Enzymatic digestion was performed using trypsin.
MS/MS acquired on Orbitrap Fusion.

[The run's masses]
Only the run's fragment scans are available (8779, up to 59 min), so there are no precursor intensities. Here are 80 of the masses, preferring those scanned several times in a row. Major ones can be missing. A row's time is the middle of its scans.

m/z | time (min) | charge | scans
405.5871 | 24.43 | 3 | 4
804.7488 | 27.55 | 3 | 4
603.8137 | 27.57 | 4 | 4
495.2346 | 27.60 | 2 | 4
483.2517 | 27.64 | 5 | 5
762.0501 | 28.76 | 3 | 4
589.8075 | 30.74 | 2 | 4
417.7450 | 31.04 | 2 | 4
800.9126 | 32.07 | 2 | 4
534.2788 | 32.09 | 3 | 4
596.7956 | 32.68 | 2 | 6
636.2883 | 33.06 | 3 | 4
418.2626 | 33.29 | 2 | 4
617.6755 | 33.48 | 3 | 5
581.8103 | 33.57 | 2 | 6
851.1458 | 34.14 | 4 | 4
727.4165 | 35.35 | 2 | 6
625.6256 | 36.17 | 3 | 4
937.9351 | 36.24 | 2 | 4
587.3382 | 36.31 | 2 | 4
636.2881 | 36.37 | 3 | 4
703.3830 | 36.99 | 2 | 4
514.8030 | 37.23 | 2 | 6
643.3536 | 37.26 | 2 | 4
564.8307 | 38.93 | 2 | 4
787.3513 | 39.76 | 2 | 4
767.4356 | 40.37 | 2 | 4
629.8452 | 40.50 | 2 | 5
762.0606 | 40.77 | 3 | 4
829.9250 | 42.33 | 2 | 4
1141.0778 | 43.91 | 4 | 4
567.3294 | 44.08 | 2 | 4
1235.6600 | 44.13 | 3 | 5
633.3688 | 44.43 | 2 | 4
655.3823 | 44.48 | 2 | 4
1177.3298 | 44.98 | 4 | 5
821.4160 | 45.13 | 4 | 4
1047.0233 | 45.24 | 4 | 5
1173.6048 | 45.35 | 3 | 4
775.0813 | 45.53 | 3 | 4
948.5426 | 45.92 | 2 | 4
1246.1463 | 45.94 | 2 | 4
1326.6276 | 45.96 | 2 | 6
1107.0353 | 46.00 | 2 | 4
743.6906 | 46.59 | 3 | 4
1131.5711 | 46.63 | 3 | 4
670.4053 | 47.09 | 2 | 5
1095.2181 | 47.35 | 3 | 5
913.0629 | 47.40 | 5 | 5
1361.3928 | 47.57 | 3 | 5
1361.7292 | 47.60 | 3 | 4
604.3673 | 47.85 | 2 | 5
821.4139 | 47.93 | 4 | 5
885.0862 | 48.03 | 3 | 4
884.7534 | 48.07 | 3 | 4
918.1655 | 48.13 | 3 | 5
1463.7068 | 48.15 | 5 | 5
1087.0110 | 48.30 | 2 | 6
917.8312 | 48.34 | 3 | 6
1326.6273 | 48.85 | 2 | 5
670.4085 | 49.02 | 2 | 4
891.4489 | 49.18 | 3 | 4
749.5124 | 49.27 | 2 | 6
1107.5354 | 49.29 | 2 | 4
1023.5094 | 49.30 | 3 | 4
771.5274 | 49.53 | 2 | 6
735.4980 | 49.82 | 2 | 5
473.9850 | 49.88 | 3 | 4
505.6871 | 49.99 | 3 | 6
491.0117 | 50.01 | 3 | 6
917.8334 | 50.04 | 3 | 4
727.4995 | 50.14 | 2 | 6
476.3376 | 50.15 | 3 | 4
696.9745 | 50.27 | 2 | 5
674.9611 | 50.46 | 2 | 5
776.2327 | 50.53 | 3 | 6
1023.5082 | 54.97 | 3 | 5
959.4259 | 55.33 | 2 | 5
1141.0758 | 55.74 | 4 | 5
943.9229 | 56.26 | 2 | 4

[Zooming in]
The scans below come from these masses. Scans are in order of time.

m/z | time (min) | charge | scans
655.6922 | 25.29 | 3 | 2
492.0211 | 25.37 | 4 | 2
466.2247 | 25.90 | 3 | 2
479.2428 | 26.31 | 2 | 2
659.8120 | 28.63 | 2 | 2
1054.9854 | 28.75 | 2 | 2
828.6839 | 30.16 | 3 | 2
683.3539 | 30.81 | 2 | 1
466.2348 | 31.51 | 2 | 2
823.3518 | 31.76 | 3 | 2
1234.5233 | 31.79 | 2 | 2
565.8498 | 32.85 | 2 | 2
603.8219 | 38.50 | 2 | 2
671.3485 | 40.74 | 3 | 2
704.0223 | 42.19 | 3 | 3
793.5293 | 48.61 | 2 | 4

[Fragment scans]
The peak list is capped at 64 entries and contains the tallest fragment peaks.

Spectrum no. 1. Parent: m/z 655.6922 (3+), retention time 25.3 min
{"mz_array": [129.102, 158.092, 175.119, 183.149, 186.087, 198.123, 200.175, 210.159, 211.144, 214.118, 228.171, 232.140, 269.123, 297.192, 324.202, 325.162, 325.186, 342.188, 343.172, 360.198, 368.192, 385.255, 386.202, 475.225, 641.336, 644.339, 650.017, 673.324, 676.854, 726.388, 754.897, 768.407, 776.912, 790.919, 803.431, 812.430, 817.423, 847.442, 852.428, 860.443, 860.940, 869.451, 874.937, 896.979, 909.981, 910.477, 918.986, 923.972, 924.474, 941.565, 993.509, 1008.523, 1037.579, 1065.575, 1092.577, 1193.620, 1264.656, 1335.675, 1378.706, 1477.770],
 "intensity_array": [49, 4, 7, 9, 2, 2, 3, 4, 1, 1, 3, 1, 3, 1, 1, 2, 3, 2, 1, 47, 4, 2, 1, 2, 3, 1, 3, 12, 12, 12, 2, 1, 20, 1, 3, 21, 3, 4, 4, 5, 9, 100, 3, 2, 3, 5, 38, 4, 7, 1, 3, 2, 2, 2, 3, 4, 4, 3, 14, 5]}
Fragment annotation: y1-NH3 at 158.092, y1 at 175.119, int. NA at 186.087, b4-H2O(2+) at 198.123, a2 at 200.175, b2-H2O at 210.159, b2-NH3 at 211.144, int. VN at 214.118, b2 at 228.171, y2 at 232.140, b3-H2O at 324.202, b3-NH3 at 325.186, y3-H2O at 342.188, y3-NH3 at 343.172, y3 at 360.198, int. VNAT at 386.202, y4 at 475.225, y11(2+) at 641.336, p-NH3(3+) at 650.017, y6 at 673.324, y12(2+) at 676.854, y13(2+) at 726.388, y14(2+) at 776.912, b15(2+) at 803.431, y15(2+) at 812.430, y16-H2O(2+) at 860.443, y16-NH3(2+) at 860.940, y8 at 869.451, y17-H2O(2+) at 909.981, y17-NH3(2+) at 910.477, y17(2+) at 918.986, y9-NH3 at 1008.523, y12-NH3 at 1335.675
Putative peptide: KVNATVAQQRPVPTDQGR 99%

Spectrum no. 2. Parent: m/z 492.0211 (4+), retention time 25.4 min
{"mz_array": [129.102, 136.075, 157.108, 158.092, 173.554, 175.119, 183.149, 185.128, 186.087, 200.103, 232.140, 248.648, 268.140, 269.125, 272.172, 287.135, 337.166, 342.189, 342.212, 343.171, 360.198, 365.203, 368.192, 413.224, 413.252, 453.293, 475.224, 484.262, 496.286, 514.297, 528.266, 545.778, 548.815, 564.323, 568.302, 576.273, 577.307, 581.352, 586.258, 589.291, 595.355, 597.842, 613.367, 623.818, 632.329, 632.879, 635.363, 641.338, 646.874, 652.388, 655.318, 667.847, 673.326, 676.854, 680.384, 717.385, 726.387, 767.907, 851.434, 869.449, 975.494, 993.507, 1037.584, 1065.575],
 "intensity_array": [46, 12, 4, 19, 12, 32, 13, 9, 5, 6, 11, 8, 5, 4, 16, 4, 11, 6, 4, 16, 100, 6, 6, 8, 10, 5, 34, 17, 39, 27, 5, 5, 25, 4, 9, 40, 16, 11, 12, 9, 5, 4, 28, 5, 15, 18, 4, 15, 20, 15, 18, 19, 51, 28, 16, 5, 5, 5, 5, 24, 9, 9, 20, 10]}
Same neutral mass as scan 1, at another charge and at about the same time. The peaks in common include that scan's y2, y3, y4, y6, y8, y11(2+), y12(2+) and y13(2+).
Fragment annotation: y1-H2O at 157.108, y1-NH3 at 158.092, y1 at 175.119, int. NA at 186.087, int. AQ at 200.103, y2 at 232.140, b5-H2O(2+) at 248.648, int. NAT-H2O at 269.125, int. NAT at 287.135, y6(2+) at 337.166, y3-H2O at 342.189, b3 at 342.212, y3-NH3 at 343.171, y3 at 360.198, int. QQR at 413.224, b4 at 413.252, y4 at 475.224, int. AQQR at 484.262, b5-H2O at 496.286, b5 at 514.297, b10(2+) at 548.815, y10-H2O(2+) at 568.302, y5 at 576.273, y10(2+) at 577.307, b6-H2O at 595.355, b6 at 613.367, y11-H2O(2+) at 632.329, y11(2+) at 641.338, b12(2+) at 646.874, y6-H2O at 655.318, y12-H2O(2+) at 667.847, y6 at 673.326, y12(2+) at 676.854, y13-H2O(2+) at 717.385, y13(2+) at 726.387, y14-H2O(2+) at 767.907, y8-H2O at 851.434, y8 at 869.449
Putative peptide: KVNATVAQQRPVPTDQGR 99%

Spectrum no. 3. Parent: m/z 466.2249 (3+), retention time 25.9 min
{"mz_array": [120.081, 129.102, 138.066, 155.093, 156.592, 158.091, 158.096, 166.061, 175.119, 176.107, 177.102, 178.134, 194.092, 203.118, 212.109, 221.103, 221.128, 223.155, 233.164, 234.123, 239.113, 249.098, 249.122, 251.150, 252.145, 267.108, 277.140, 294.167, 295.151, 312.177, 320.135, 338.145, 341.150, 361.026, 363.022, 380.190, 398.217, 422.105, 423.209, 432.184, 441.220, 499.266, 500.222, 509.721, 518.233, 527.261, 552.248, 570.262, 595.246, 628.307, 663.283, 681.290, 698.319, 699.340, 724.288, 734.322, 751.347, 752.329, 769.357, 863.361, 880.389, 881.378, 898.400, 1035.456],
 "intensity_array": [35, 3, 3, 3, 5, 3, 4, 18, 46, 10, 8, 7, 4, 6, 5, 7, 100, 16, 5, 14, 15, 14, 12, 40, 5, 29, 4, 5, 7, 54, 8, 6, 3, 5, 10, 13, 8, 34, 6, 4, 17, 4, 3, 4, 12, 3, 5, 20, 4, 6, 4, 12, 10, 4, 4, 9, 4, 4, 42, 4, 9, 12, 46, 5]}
Fragment annotation: immonium F at 120.081, y2(2+) at 156.592, y1-NH3 at 158.091, y1 at 175.119, y3-H2O(2+) at 212.109, a2 at 221.128, int. LH-CO at 223.155, int. HE-CO at 239.113, int. HE-H2O at 249.098, b2 at 249.122, int. LH at 251.150, int. HE at 267.108, y2-H2O at 294.167, y2-NH3 at 295.151, y2 at 312.177, int. HEA-H2O at 320.135, int. HEA at 338.145, y5-NH3(2+) at 341.150, int. LHE at 380.190, int. FLH at 398.217, y3-H2O at 423.209, y3 at 441.220, b4 at 499.266, y8-NH3(2+) at 509.721, y8(2+) at 518.233, int. FLHE at 527.261, y4-H2O at 552.248, y4 at 570.262, b5 at 628.307, y5-NH3 at 681.290, y5 at 698.319, b6 at 699.340, y6-H2O at 751.347, y6-NH3 at 752.329, y6 at 769.357, y7-H2O at 880.389, y7-NH3 at 881.378, y7 at 898.400, y8 at 1035.456
Putative peptide: TFLHEAQEEHR 99%

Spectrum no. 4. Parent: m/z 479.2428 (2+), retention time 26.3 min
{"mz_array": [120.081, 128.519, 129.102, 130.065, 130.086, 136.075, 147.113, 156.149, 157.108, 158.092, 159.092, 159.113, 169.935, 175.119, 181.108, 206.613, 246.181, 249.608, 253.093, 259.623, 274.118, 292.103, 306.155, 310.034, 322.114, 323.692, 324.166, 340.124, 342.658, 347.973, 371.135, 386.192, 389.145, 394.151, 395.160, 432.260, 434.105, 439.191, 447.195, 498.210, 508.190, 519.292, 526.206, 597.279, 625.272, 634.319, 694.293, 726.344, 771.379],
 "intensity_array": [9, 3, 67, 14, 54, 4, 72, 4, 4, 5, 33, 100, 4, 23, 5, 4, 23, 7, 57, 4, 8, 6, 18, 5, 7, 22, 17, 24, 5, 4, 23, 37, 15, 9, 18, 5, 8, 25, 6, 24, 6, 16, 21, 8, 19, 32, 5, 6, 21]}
Fragment annotation: y1-H2O at 129.102, y1-NH3 at 130.086, y1 at 147.113, immonium W at 159.092, a2 at 159.113, y2 at 246.181, int. HD at 253.093, int. SW at 274.118, b3-H2O at 306.155, int. HDS-H2O at 322.114, b3 at 324.166, int. HDS at 340.124, int. DSW-H2O at 371.135, y6(2+) at 386.192, int. DSW at 389.145, y3 at 432.260, b4 at 439.191, y4 at 519.292, int. HDSW at 526.206, y5 at 634.319, b6-H2O at 694.293, y6 at 771.379
Putative peptide: SVHDSWVK 99%

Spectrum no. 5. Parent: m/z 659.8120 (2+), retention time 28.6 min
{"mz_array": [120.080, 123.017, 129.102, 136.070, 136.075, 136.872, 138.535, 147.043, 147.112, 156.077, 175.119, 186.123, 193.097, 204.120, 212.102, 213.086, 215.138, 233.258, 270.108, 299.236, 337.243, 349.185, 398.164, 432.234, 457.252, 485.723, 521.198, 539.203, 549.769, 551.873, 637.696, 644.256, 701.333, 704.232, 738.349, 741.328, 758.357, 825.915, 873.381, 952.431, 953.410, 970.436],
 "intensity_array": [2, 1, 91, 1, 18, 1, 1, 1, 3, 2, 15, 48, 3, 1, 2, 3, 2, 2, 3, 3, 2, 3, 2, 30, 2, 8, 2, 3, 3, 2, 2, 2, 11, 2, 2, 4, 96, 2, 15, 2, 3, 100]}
Fragment annotation: immonium Y at 136.075, y1 at 175.119, int. GK at 186.123, a2 at 193.097, int. GPG at 212.102, int. PD at 213.086, int. PDG at 270.108, b3 at 349.185, y3 at 432.234, y9(2+) at 485.723, y10(2+) at 549.769, y6 at 701.333, y7-NH3 at 741.328, y7 at 758.357, y8 at 873.381, y9-H2O at 952.431, y9-NH3 at 953.410, y9 at 970.436
Putative peptide: YGKPDGPGDAWR 99%

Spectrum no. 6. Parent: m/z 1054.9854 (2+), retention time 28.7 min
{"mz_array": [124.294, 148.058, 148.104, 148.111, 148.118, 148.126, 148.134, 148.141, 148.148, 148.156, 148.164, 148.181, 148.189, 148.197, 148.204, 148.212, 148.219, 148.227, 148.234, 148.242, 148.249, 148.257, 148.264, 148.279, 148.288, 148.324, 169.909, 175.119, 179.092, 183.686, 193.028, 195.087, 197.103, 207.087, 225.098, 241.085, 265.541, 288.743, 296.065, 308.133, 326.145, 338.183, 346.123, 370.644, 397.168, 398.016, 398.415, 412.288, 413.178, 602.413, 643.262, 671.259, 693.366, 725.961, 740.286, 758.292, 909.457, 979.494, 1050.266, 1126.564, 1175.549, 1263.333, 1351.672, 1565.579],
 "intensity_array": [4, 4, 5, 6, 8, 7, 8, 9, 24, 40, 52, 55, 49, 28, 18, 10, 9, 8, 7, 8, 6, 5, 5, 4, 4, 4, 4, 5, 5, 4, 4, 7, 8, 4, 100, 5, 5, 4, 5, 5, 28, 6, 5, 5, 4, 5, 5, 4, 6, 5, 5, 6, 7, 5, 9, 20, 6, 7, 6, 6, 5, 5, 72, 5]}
Fragment annotation: y1 at 175.119, a2 at 197.103, b2-H2O at 207.087, b2 at 225.098, b3-H2O at 308.133, b3 at 326.145, y2 at 338.183, int. TED at 346.123, b4 at 413.178, b6 at 643.262, y5 at 693.366, b7-H2O at 740.286, b7 at 758.292, y8 at 979.494, y9 at 1126.564, y11 at 1351.672
Putative peptide: SHTSTEDPQFASQQQVYR 99%

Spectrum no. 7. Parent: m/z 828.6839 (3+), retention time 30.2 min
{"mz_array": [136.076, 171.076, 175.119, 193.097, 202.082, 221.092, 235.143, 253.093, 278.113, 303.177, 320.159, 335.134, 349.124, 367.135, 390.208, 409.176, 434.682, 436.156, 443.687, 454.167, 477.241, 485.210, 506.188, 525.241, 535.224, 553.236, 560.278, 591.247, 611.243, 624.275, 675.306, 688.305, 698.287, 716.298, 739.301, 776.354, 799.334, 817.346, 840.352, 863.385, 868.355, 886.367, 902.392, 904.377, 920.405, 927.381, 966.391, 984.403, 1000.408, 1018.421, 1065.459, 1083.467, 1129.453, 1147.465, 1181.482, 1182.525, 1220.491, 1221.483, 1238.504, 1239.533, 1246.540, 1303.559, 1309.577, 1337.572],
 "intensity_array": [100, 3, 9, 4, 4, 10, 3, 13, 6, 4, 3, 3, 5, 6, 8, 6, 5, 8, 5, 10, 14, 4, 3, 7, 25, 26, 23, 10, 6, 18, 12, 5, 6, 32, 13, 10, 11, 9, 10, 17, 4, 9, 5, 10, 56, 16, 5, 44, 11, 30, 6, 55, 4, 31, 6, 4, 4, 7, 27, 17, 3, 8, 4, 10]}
Fragment annotation: immonium Y at 136.076, y1 at 175.119, int. YG-CO at 193.097, int. NS at 202.082, int. YG at 221.092, b2 at 253.093, int. NY at 278.113, y2 at 303.177, int. YGV at 320.159, int. NYG at 335.134, b3-H2O at 349.124, b3 at 367.135, y3 at 390.208, b7(2+) at 409.176, b4-H2O at 436.156, b8-H2O(2+) at 443.687, b4 at 454.167, y4 at 477.241, a5 at 525.241, b5-H2O at 535.224, b5 at 553.236, y5-CH4SO at 560.278, b10(2+) at 591.247, b11-NH3(2+) at 611.243, y5 at 624.275, y6-CH4SO at 675.306, a6 at 688.305, b6-H2O at 698.287, b6 at 716.298, y6 at 739.301, y7-CH4SO at 776.354, b7-H2O at 799.334, b7 at 817.346, y7 at 840.352, y8-CH4SO at 863.385, b8-H2O at 886.367, b8 at 904.377, y9-CH4SO at 920.405, y8 at 927.381, y9 at 984.403, b9-H2O at 1000.408, b9 at 1018.421, y10-CH4SO at 1083.467, y10-H2O at 1129.453, y10 at 1147.465, b10 at 1181.482, b11-H2O at 1220.491, b11-NH3 at 1221.483, b11 at 1238.504, y11 at 1246.540, y12 at 1303.559, a12 at 1309.577, b12 at 1337.572
Putative peptide: HDNSVYTSNYGVYGSTDM[Oxidation]SSQR 99%

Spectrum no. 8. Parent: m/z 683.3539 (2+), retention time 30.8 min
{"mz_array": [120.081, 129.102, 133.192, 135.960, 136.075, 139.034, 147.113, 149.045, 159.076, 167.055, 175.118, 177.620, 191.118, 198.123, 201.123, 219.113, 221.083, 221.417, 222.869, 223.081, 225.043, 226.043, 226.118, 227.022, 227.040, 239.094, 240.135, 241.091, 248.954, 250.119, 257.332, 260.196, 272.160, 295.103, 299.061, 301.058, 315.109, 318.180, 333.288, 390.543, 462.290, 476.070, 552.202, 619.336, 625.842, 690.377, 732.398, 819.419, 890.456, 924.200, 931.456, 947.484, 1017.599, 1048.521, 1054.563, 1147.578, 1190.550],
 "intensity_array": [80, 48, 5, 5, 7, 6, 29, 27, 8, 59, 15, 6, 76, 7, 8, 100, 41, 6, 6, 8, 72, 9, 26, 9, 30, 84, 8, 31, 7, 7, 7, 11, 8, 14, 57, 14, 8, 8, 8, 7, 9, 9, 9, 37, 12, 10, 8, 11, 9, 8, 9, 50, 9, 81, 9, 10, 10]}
Fragment annotation: immonium F at 120.081, y1-H2O at 129.102, y1 at 147.113, a2 at 191.118, b2 at 219.113, y2 at 260.196, int. AVT at 272.160, b3 at 318.180, y4 at 462.290, y6 at 690.377, y7 at 819.419, y8 at 890.456, y9 at 947.484, y10 at 1048.521
Putative peptide: FAVTGAENNTTIK 99%

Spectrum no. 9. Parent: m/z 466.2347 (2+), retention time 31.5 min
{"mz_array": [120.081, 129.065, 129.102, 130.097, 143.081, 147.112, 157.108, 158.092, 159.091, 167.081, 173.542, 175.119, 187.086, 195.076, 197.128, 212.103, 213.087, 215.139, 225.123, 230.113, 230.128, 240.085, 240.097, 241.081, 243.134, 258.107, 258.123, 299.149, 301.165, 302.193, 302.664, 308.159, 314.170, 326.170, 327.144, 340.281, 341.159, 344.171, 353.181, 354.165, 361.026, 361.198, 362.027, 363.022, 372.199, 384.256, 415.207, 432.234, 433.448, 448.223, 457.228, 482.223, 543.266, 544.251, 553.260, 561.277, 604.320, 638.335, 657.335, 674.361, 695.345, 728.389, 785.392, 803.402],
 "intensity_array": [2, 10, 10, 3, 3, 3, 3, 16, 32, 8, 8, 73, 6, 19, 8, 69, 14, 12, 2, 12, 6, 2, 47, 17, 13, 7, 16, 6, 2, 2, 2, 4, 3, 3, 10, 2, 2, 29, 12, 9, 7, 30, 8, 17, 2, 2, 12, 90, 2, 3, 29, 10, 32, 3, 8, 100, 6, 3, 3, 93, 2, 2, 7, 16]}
Fragment annotation: y1-H2O at 157.108, y1-NH3 at 158.092, immonium W at 159.091, y1 at 175.119, int. EL-CO at 215.139, int. EL-H2O at 225.123, a2 at 230.113, int. AW-CO at 230.128, b2-H2O at 240.097, b2-NH3 at 241.081, int. EL at 243.134, b2 at 258.107, int. AW at 258.123, int. LEA at 314.170, y2-NH3 at 344.171, b3-H2O at 353.181, b3-NH3 at 354.165, y2 at 361.198, y3-NH3 at 415.207, y3 at 432.234, p-H2O(2+) at 457.228, b4-H2O at 482.223, y4-H2O at 543.266, y4-NH3 at 544.251, b5-H2O at 553.260, y4 at 561.277, y5-NH3 at 657.335, y5 at 674.361, y6-H2O at 785.392, y6 at 803.402
Putative peptide: QELEAWR 99%

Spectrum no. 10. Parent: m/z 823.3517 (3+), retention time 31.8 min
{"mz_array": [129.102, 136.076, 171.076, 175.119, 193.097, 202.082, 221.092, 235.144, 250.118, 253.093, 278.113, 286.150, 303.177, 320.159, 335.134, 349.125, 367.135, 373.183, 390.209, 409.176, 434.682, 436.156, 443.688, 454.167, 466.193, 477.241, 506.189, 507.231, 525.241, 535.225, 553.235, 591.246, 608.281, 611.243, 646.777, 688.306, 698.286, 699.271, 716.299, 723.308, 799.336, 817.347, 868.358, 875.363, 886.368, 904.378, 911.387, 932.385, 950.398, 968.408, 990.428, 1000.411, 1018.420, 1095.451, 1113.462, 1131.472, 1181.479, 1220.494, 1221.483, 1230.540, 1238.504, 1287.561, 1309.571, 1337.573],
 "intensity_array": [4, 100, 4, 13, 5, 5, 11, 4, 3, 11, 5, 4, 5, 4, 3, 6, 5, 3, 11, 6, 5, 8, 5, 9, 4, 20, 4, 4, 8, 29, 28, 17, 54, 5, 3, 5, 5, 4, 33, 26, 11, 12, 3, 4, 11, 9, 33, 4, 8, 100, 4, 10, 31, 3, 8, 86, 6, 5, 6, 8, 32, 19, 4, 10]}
Against scan 7, this peptide measures about 16.00 Da lighter. Recurring here: scan 7's b10, b10(2+), b11, b12, y1, y2, y3 and y4. Moved by the same mass: that scan's y5 to 608.281, y6 to 723.308, y8 to 911.387, y9 to 968.408, y10 to 1131.472.
Fragment annotation: immonium Y at 136.076, y1 at 175.119, int. YG-CO at 193.097, int. NS at 202.082, int. YG at 221.092, int. NY-CO at 250.118, b2 at 253.093, int. NY at 278.113, y2-NH3 at 286.150, y2 at 303.177, int. YGV at 320.159, int. NYG at 335.134, b3-H2O at 349.125, b3 at 367.135, y3-NH3 at 373.183, y3 at 390.209, b7(2+) at 409.176, b4-H2O at 436.156, b8-H2O(2+) at 443.688, b4 at 454.167, int. YTSN at 466.193, y4 at 477.241, a5 at 525.241, b5-H2O at 535.225, b5 at 553.235, b10(2+) at 591.246, y5 at 608.281, b11-NH3(2+) at 611.243, a6 at 688.306, b6-H2O at 698.286, b6-NH3 at 699.271, b6 at 716.299, y6 at 723.308, b7-H2O at 799.336, b7 at 817.347, y16-NH3(2+) at 868.358, b8-H2O at 886.368, b8 at 904.378, y8 at 911.387, y9-H2O at 950.398, y9 at 968.408, a9 at 990.428, b9-H2O at 1000.411, b9 at 1018.420, y10-H2O at 1113.462, y10 at 1131.472, b10 at 1181.479, b11-H2O at 1220.494, b11-NH3 at 1221.483, y11 at 1230.540, b11 at 1238.504, y12 at 1287.561, a12 at 1309.571, b12 at 1337.573
Putative peptide: HDNSVYTSNYGVYGSTDMSSQR 99%

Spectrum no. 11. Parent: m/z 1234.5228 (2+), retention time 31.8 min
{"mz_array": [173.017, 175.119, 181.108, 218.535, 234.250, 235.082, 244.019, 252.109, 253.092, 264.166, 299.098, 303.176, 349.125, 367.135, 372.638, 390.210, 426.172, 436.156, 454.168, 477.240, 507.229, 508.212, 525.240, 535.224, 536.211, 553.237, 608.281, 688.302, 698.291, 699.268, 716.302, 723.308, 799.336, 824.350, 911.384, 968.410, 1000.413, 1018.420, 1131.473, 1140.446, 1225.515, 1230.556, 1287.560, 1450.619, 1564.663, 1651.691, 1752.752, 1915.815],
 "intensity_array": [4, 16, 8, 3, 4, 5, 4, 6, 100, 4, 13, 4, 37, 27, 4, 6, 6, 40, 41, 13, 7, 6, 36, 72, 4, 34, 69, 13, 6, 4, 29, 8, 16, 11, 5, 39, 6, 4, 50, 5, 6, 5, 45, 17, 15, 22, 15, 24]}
Same neutral mass as scan 10, in a different charge state and at about the same time. The peaks in common include that scan's y4, y5, y6, y8, y9, y10, y11 and y12.
Fragment annotation: y1 at 175.119, b2-H2O at 235.082, b2 at 253.092, y2 at 303.176, b3-H2O at 349.125, b3 at 367.135, y3 at 390.210, a4 at 426.172, b4-H2O at 436.156, b4 at 454.168, y4 at 477.240, a5 at 525.240, b5-H2O at 535.224, b5-NH3 at 536.211, b5 at 553.237, y5 at 608.281, a6 at 688.302, b6-H2O at 698.291, b6-NH3 at 699.268, b6 at 716.302, y6 at 723.308, b7-H2O at 799.336, y7 at 824.350, y8 at 911.384, y9 at 968.410, b9-H2O at 1000.413, b9 at 1018.420, y10 at 1131.473, p-H2O(2+) at 1225.515, y11 at 1230.556, y12 at 1287.560, y13 at 1450.619, y14 at 1564.663, y15 at 1651.691, y16 at 1752.752, y17 at 1915.815
Putative peptide: HDNSVYTSNYGVYGSTDMSSQR 99%

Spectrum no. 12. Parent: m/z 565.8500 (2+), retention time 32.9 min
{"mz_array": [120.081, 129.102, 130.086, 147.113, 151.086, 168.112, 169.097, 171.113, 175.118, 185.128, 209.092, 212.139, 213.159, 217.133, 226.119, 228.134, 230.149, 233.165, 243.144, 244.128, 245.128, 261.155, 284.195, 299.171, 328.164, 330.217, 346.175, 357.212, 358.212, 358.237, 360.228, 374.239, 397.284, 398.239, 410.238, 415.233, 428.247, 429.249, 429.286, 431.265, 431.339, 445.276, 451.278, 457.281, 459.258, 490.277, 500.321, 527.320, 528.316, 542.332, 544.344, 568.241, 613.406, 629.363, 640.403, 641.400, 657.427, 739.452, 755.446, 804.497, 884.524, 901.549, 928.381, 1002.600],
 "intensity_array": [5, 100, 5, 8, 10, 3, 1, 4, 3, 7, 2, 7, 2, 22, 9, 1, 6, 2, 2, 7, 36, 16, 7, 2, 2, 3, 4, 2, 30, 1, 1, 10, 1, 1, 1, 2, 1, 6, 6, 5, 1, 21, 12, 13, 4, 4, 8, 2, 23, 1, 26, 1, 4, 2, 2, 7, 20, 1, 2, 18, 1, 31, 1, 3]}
Fragment annotation: immonium F at 120.081, y1-H2O at 129.102, y1-NH3 at 130.086, y1 at 147.113, b2-H2O at 212.139, b2 at 230.149, y2-H2O at 243.144, y2-NH3 at 244.128, y2 at 261.155, int. IVA at 284.195, int. ALN at 299.171, int. TPF-H2O at 328.164, int. TPF at 346.175, y3-NH3 at 357.212, int. PFI at 358.212, int. FIV at 360.228, y3 at 374.239, int. VALN at 398.239, y4-NH3 at 428.247, int. FIVA at 431.265, y4 at 445.276, y8(2+) at 451.278, int. PFIV at 457.281, int. TPFI at 459.258, y5-NH3 at 527.320, int. PFIVA at 528.316, y5 at 544.344, y6-NH3 at 640.403, int. PFIVAL at 641.400, y6 at 657.427, b7-H2O at 739.452, y7 at 804.497, y8-NH3 at 884.524, y8 at 901.549, y9 at 1002.600
Putative peptide: KTPFIVALNK 99%

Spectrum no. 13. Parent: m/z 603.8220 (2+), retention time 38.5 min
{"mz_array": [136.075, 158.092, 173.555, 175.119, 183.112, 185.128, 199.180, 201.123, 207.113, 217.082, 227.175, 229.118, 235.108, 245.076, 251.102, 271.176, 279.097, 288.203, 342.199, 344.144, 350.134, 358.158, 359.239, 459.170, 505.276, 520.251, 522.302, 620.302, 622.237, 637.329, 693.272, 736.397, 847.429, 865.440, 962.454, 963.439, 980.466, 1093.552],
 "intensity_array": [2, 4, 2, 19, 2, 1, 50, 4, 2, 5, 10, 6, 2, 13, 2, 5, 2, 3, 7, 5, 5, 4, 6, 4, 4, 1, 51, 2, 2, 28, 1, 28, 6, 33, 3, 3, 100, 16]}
Fragment annotation: immonium Y at 136.075, y1-NH3 at 158.092, y1 at 175.119, int. AL at 185.128, a2 at 199.180, int. LD-CO at 201.123, int. YA-CO at 207.113, int. DE-CO at 217.082, b2 at 227.175, int. LD at 229.118, int. YA at 235.108, int. DE at 245.076, int. DY-CO at 251.102, y2-NH3 at 271.176, int. DY at 279.097, y2 at 288.203, b3 at 342.199, int. DEV at 344.144, int. DYA at 350.134, int. LDE at 358.158, y3 at 359.239, int. DEVD at 459.170, y4-NH3 at 505.276, y4 at 522.302, y5-NH3 at 620.302, y5 at 637.329, y6 at 736.397, y7-H2O at 847.429, y7 at 865.440, y8-H2O at 962.454, y8-NH3 at 963.439, y8 at 980.466, y9 at 1093.552
Putative peptide: LLDEVDYALR 99%

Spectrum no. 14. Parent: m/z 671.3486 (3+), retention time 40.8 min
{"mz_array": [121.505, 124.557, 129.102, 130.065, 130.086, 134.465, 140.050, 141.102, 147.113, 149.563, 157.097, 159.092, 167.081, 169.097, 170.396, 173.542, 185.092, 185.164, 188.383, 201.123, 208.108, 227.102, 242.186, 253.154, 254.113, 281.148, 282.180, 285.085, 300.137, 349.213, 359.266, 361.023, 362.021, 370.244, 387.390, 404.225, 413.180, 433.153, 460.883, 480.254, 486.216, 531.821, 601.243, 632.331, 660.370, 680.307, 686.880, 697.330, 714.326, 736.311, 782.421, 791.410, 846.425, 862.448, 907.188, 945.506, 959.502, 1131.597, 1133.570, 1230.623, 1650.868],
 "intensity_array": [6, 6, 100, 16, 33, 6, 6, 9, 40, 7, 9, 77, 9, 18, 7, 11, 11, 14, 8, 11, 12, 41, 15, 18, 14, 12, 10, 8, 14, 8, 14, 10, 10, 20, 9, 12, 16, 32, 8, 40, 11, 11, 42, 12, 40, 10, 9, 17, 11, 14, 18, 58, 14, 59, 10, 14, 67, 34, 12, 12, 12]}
Fragment annotation: y1-H2O at 129.102, y1-NH3 at 130.086, int. PA-CO at 141.102, y1 at 147.113, int. PS-CO at 157.097, immonium W at 159.092, int. PS-H2O at 167.081, int. PA at 169.097, int. PS at 185.092, int. PE at 227.102, b2 at 242.186, int. PAM at 300.137, y3 at 359.266, b3 at 370.244, int. PEW at 413.180, int. MWD at 433.153, y8(2+) at 480.254, int. PAMW at 486.216, int. PAMWD at 601.243, y5 at 660.370, int. PAMWDL at 714.326, b6 at 782.421, y6 at 791.410, y7 at 862.448, y8 at 959.502, y10 at 1133.570, y11 at 1230.623
Putative peptide: IKQPEWPSSPAMWDLVK 99%

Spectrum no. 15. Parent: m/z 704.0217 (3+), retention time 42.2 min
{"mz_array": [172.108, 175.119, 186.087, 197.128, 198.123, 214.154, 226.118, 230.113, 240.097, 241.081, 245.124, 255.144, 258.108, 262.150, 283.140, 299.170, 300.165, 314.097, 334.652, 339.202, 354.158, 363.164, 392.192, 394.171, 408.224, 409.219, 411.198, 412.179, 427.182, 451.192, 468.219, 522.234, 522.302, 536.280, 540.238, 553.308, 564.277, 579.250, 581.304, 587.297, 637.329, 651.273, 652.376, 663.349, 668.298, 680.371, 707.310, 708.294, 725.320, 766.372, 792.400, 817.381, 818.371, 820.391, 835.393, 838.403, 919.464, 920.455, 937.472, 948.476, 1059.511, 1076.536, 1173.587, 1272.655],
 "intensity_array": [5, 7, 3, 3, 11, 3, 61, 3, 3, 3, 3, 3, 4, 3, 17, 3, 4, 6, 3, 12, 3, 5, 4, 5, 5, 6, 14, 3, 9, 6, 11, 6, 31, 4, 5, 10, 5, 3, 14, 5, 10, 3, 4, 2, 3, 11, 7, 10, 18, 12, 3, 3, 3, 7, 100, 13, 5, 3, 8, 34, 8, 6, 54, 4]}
Fragment annotation: none
Putative peptide: unknown

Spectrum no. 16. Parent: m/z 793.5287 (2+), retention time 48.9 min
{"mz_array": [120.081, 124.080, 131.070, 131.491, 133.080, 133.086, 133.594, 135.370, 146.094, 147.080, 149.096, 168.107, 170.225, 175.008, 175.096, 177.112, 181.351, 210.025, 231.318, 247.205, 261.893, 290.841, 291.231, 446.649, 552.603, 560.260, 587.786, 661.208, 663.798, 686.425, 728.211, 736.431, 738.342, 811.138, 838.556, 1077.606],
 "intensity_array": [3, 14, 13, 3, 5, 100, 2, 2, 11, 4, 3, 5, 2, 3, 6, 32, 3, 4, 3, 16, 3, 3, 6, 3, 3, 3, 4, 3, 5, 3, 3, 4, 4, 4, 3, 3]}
Fragment annotation: none
Putative peptide: no reliable match

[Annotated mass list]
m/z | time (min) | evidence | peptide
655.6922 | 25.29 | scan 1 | KVNATVAQQRPVPTDQGR
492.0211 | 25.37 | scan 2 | KVNATVAQQRPVPTDQGR
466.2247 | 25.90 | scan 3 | TFLHEAQEEHR
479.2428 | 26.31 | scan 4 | SVHDSWVK
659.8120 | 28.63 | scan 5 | YGKPDGPGDAWR
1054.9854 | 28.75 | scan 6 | SHTSTEDPQFASQQQVYR
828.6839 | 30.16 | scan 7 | HDNSVYTSNYGVYGSTDM[Oxidation]SSQR
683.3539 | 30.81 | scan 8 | FAVTGAENNTTIK
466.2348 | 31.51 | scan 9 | QELEAWR
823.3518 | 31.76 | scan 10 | HDNSVYTSNYGVYGSTDMSSQR
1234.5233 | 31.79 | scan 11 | HDNSVYTSNYGVYGSTDMSSQR
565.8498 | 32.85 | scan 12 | KTPFIVALNK
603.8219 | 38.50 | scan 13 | LLDEVDYALR
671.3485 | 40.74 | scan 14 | IKQPEWPSSPAMWDLVK
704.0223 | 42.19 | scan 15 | unlabelled
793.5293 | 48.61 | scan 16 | unlabelled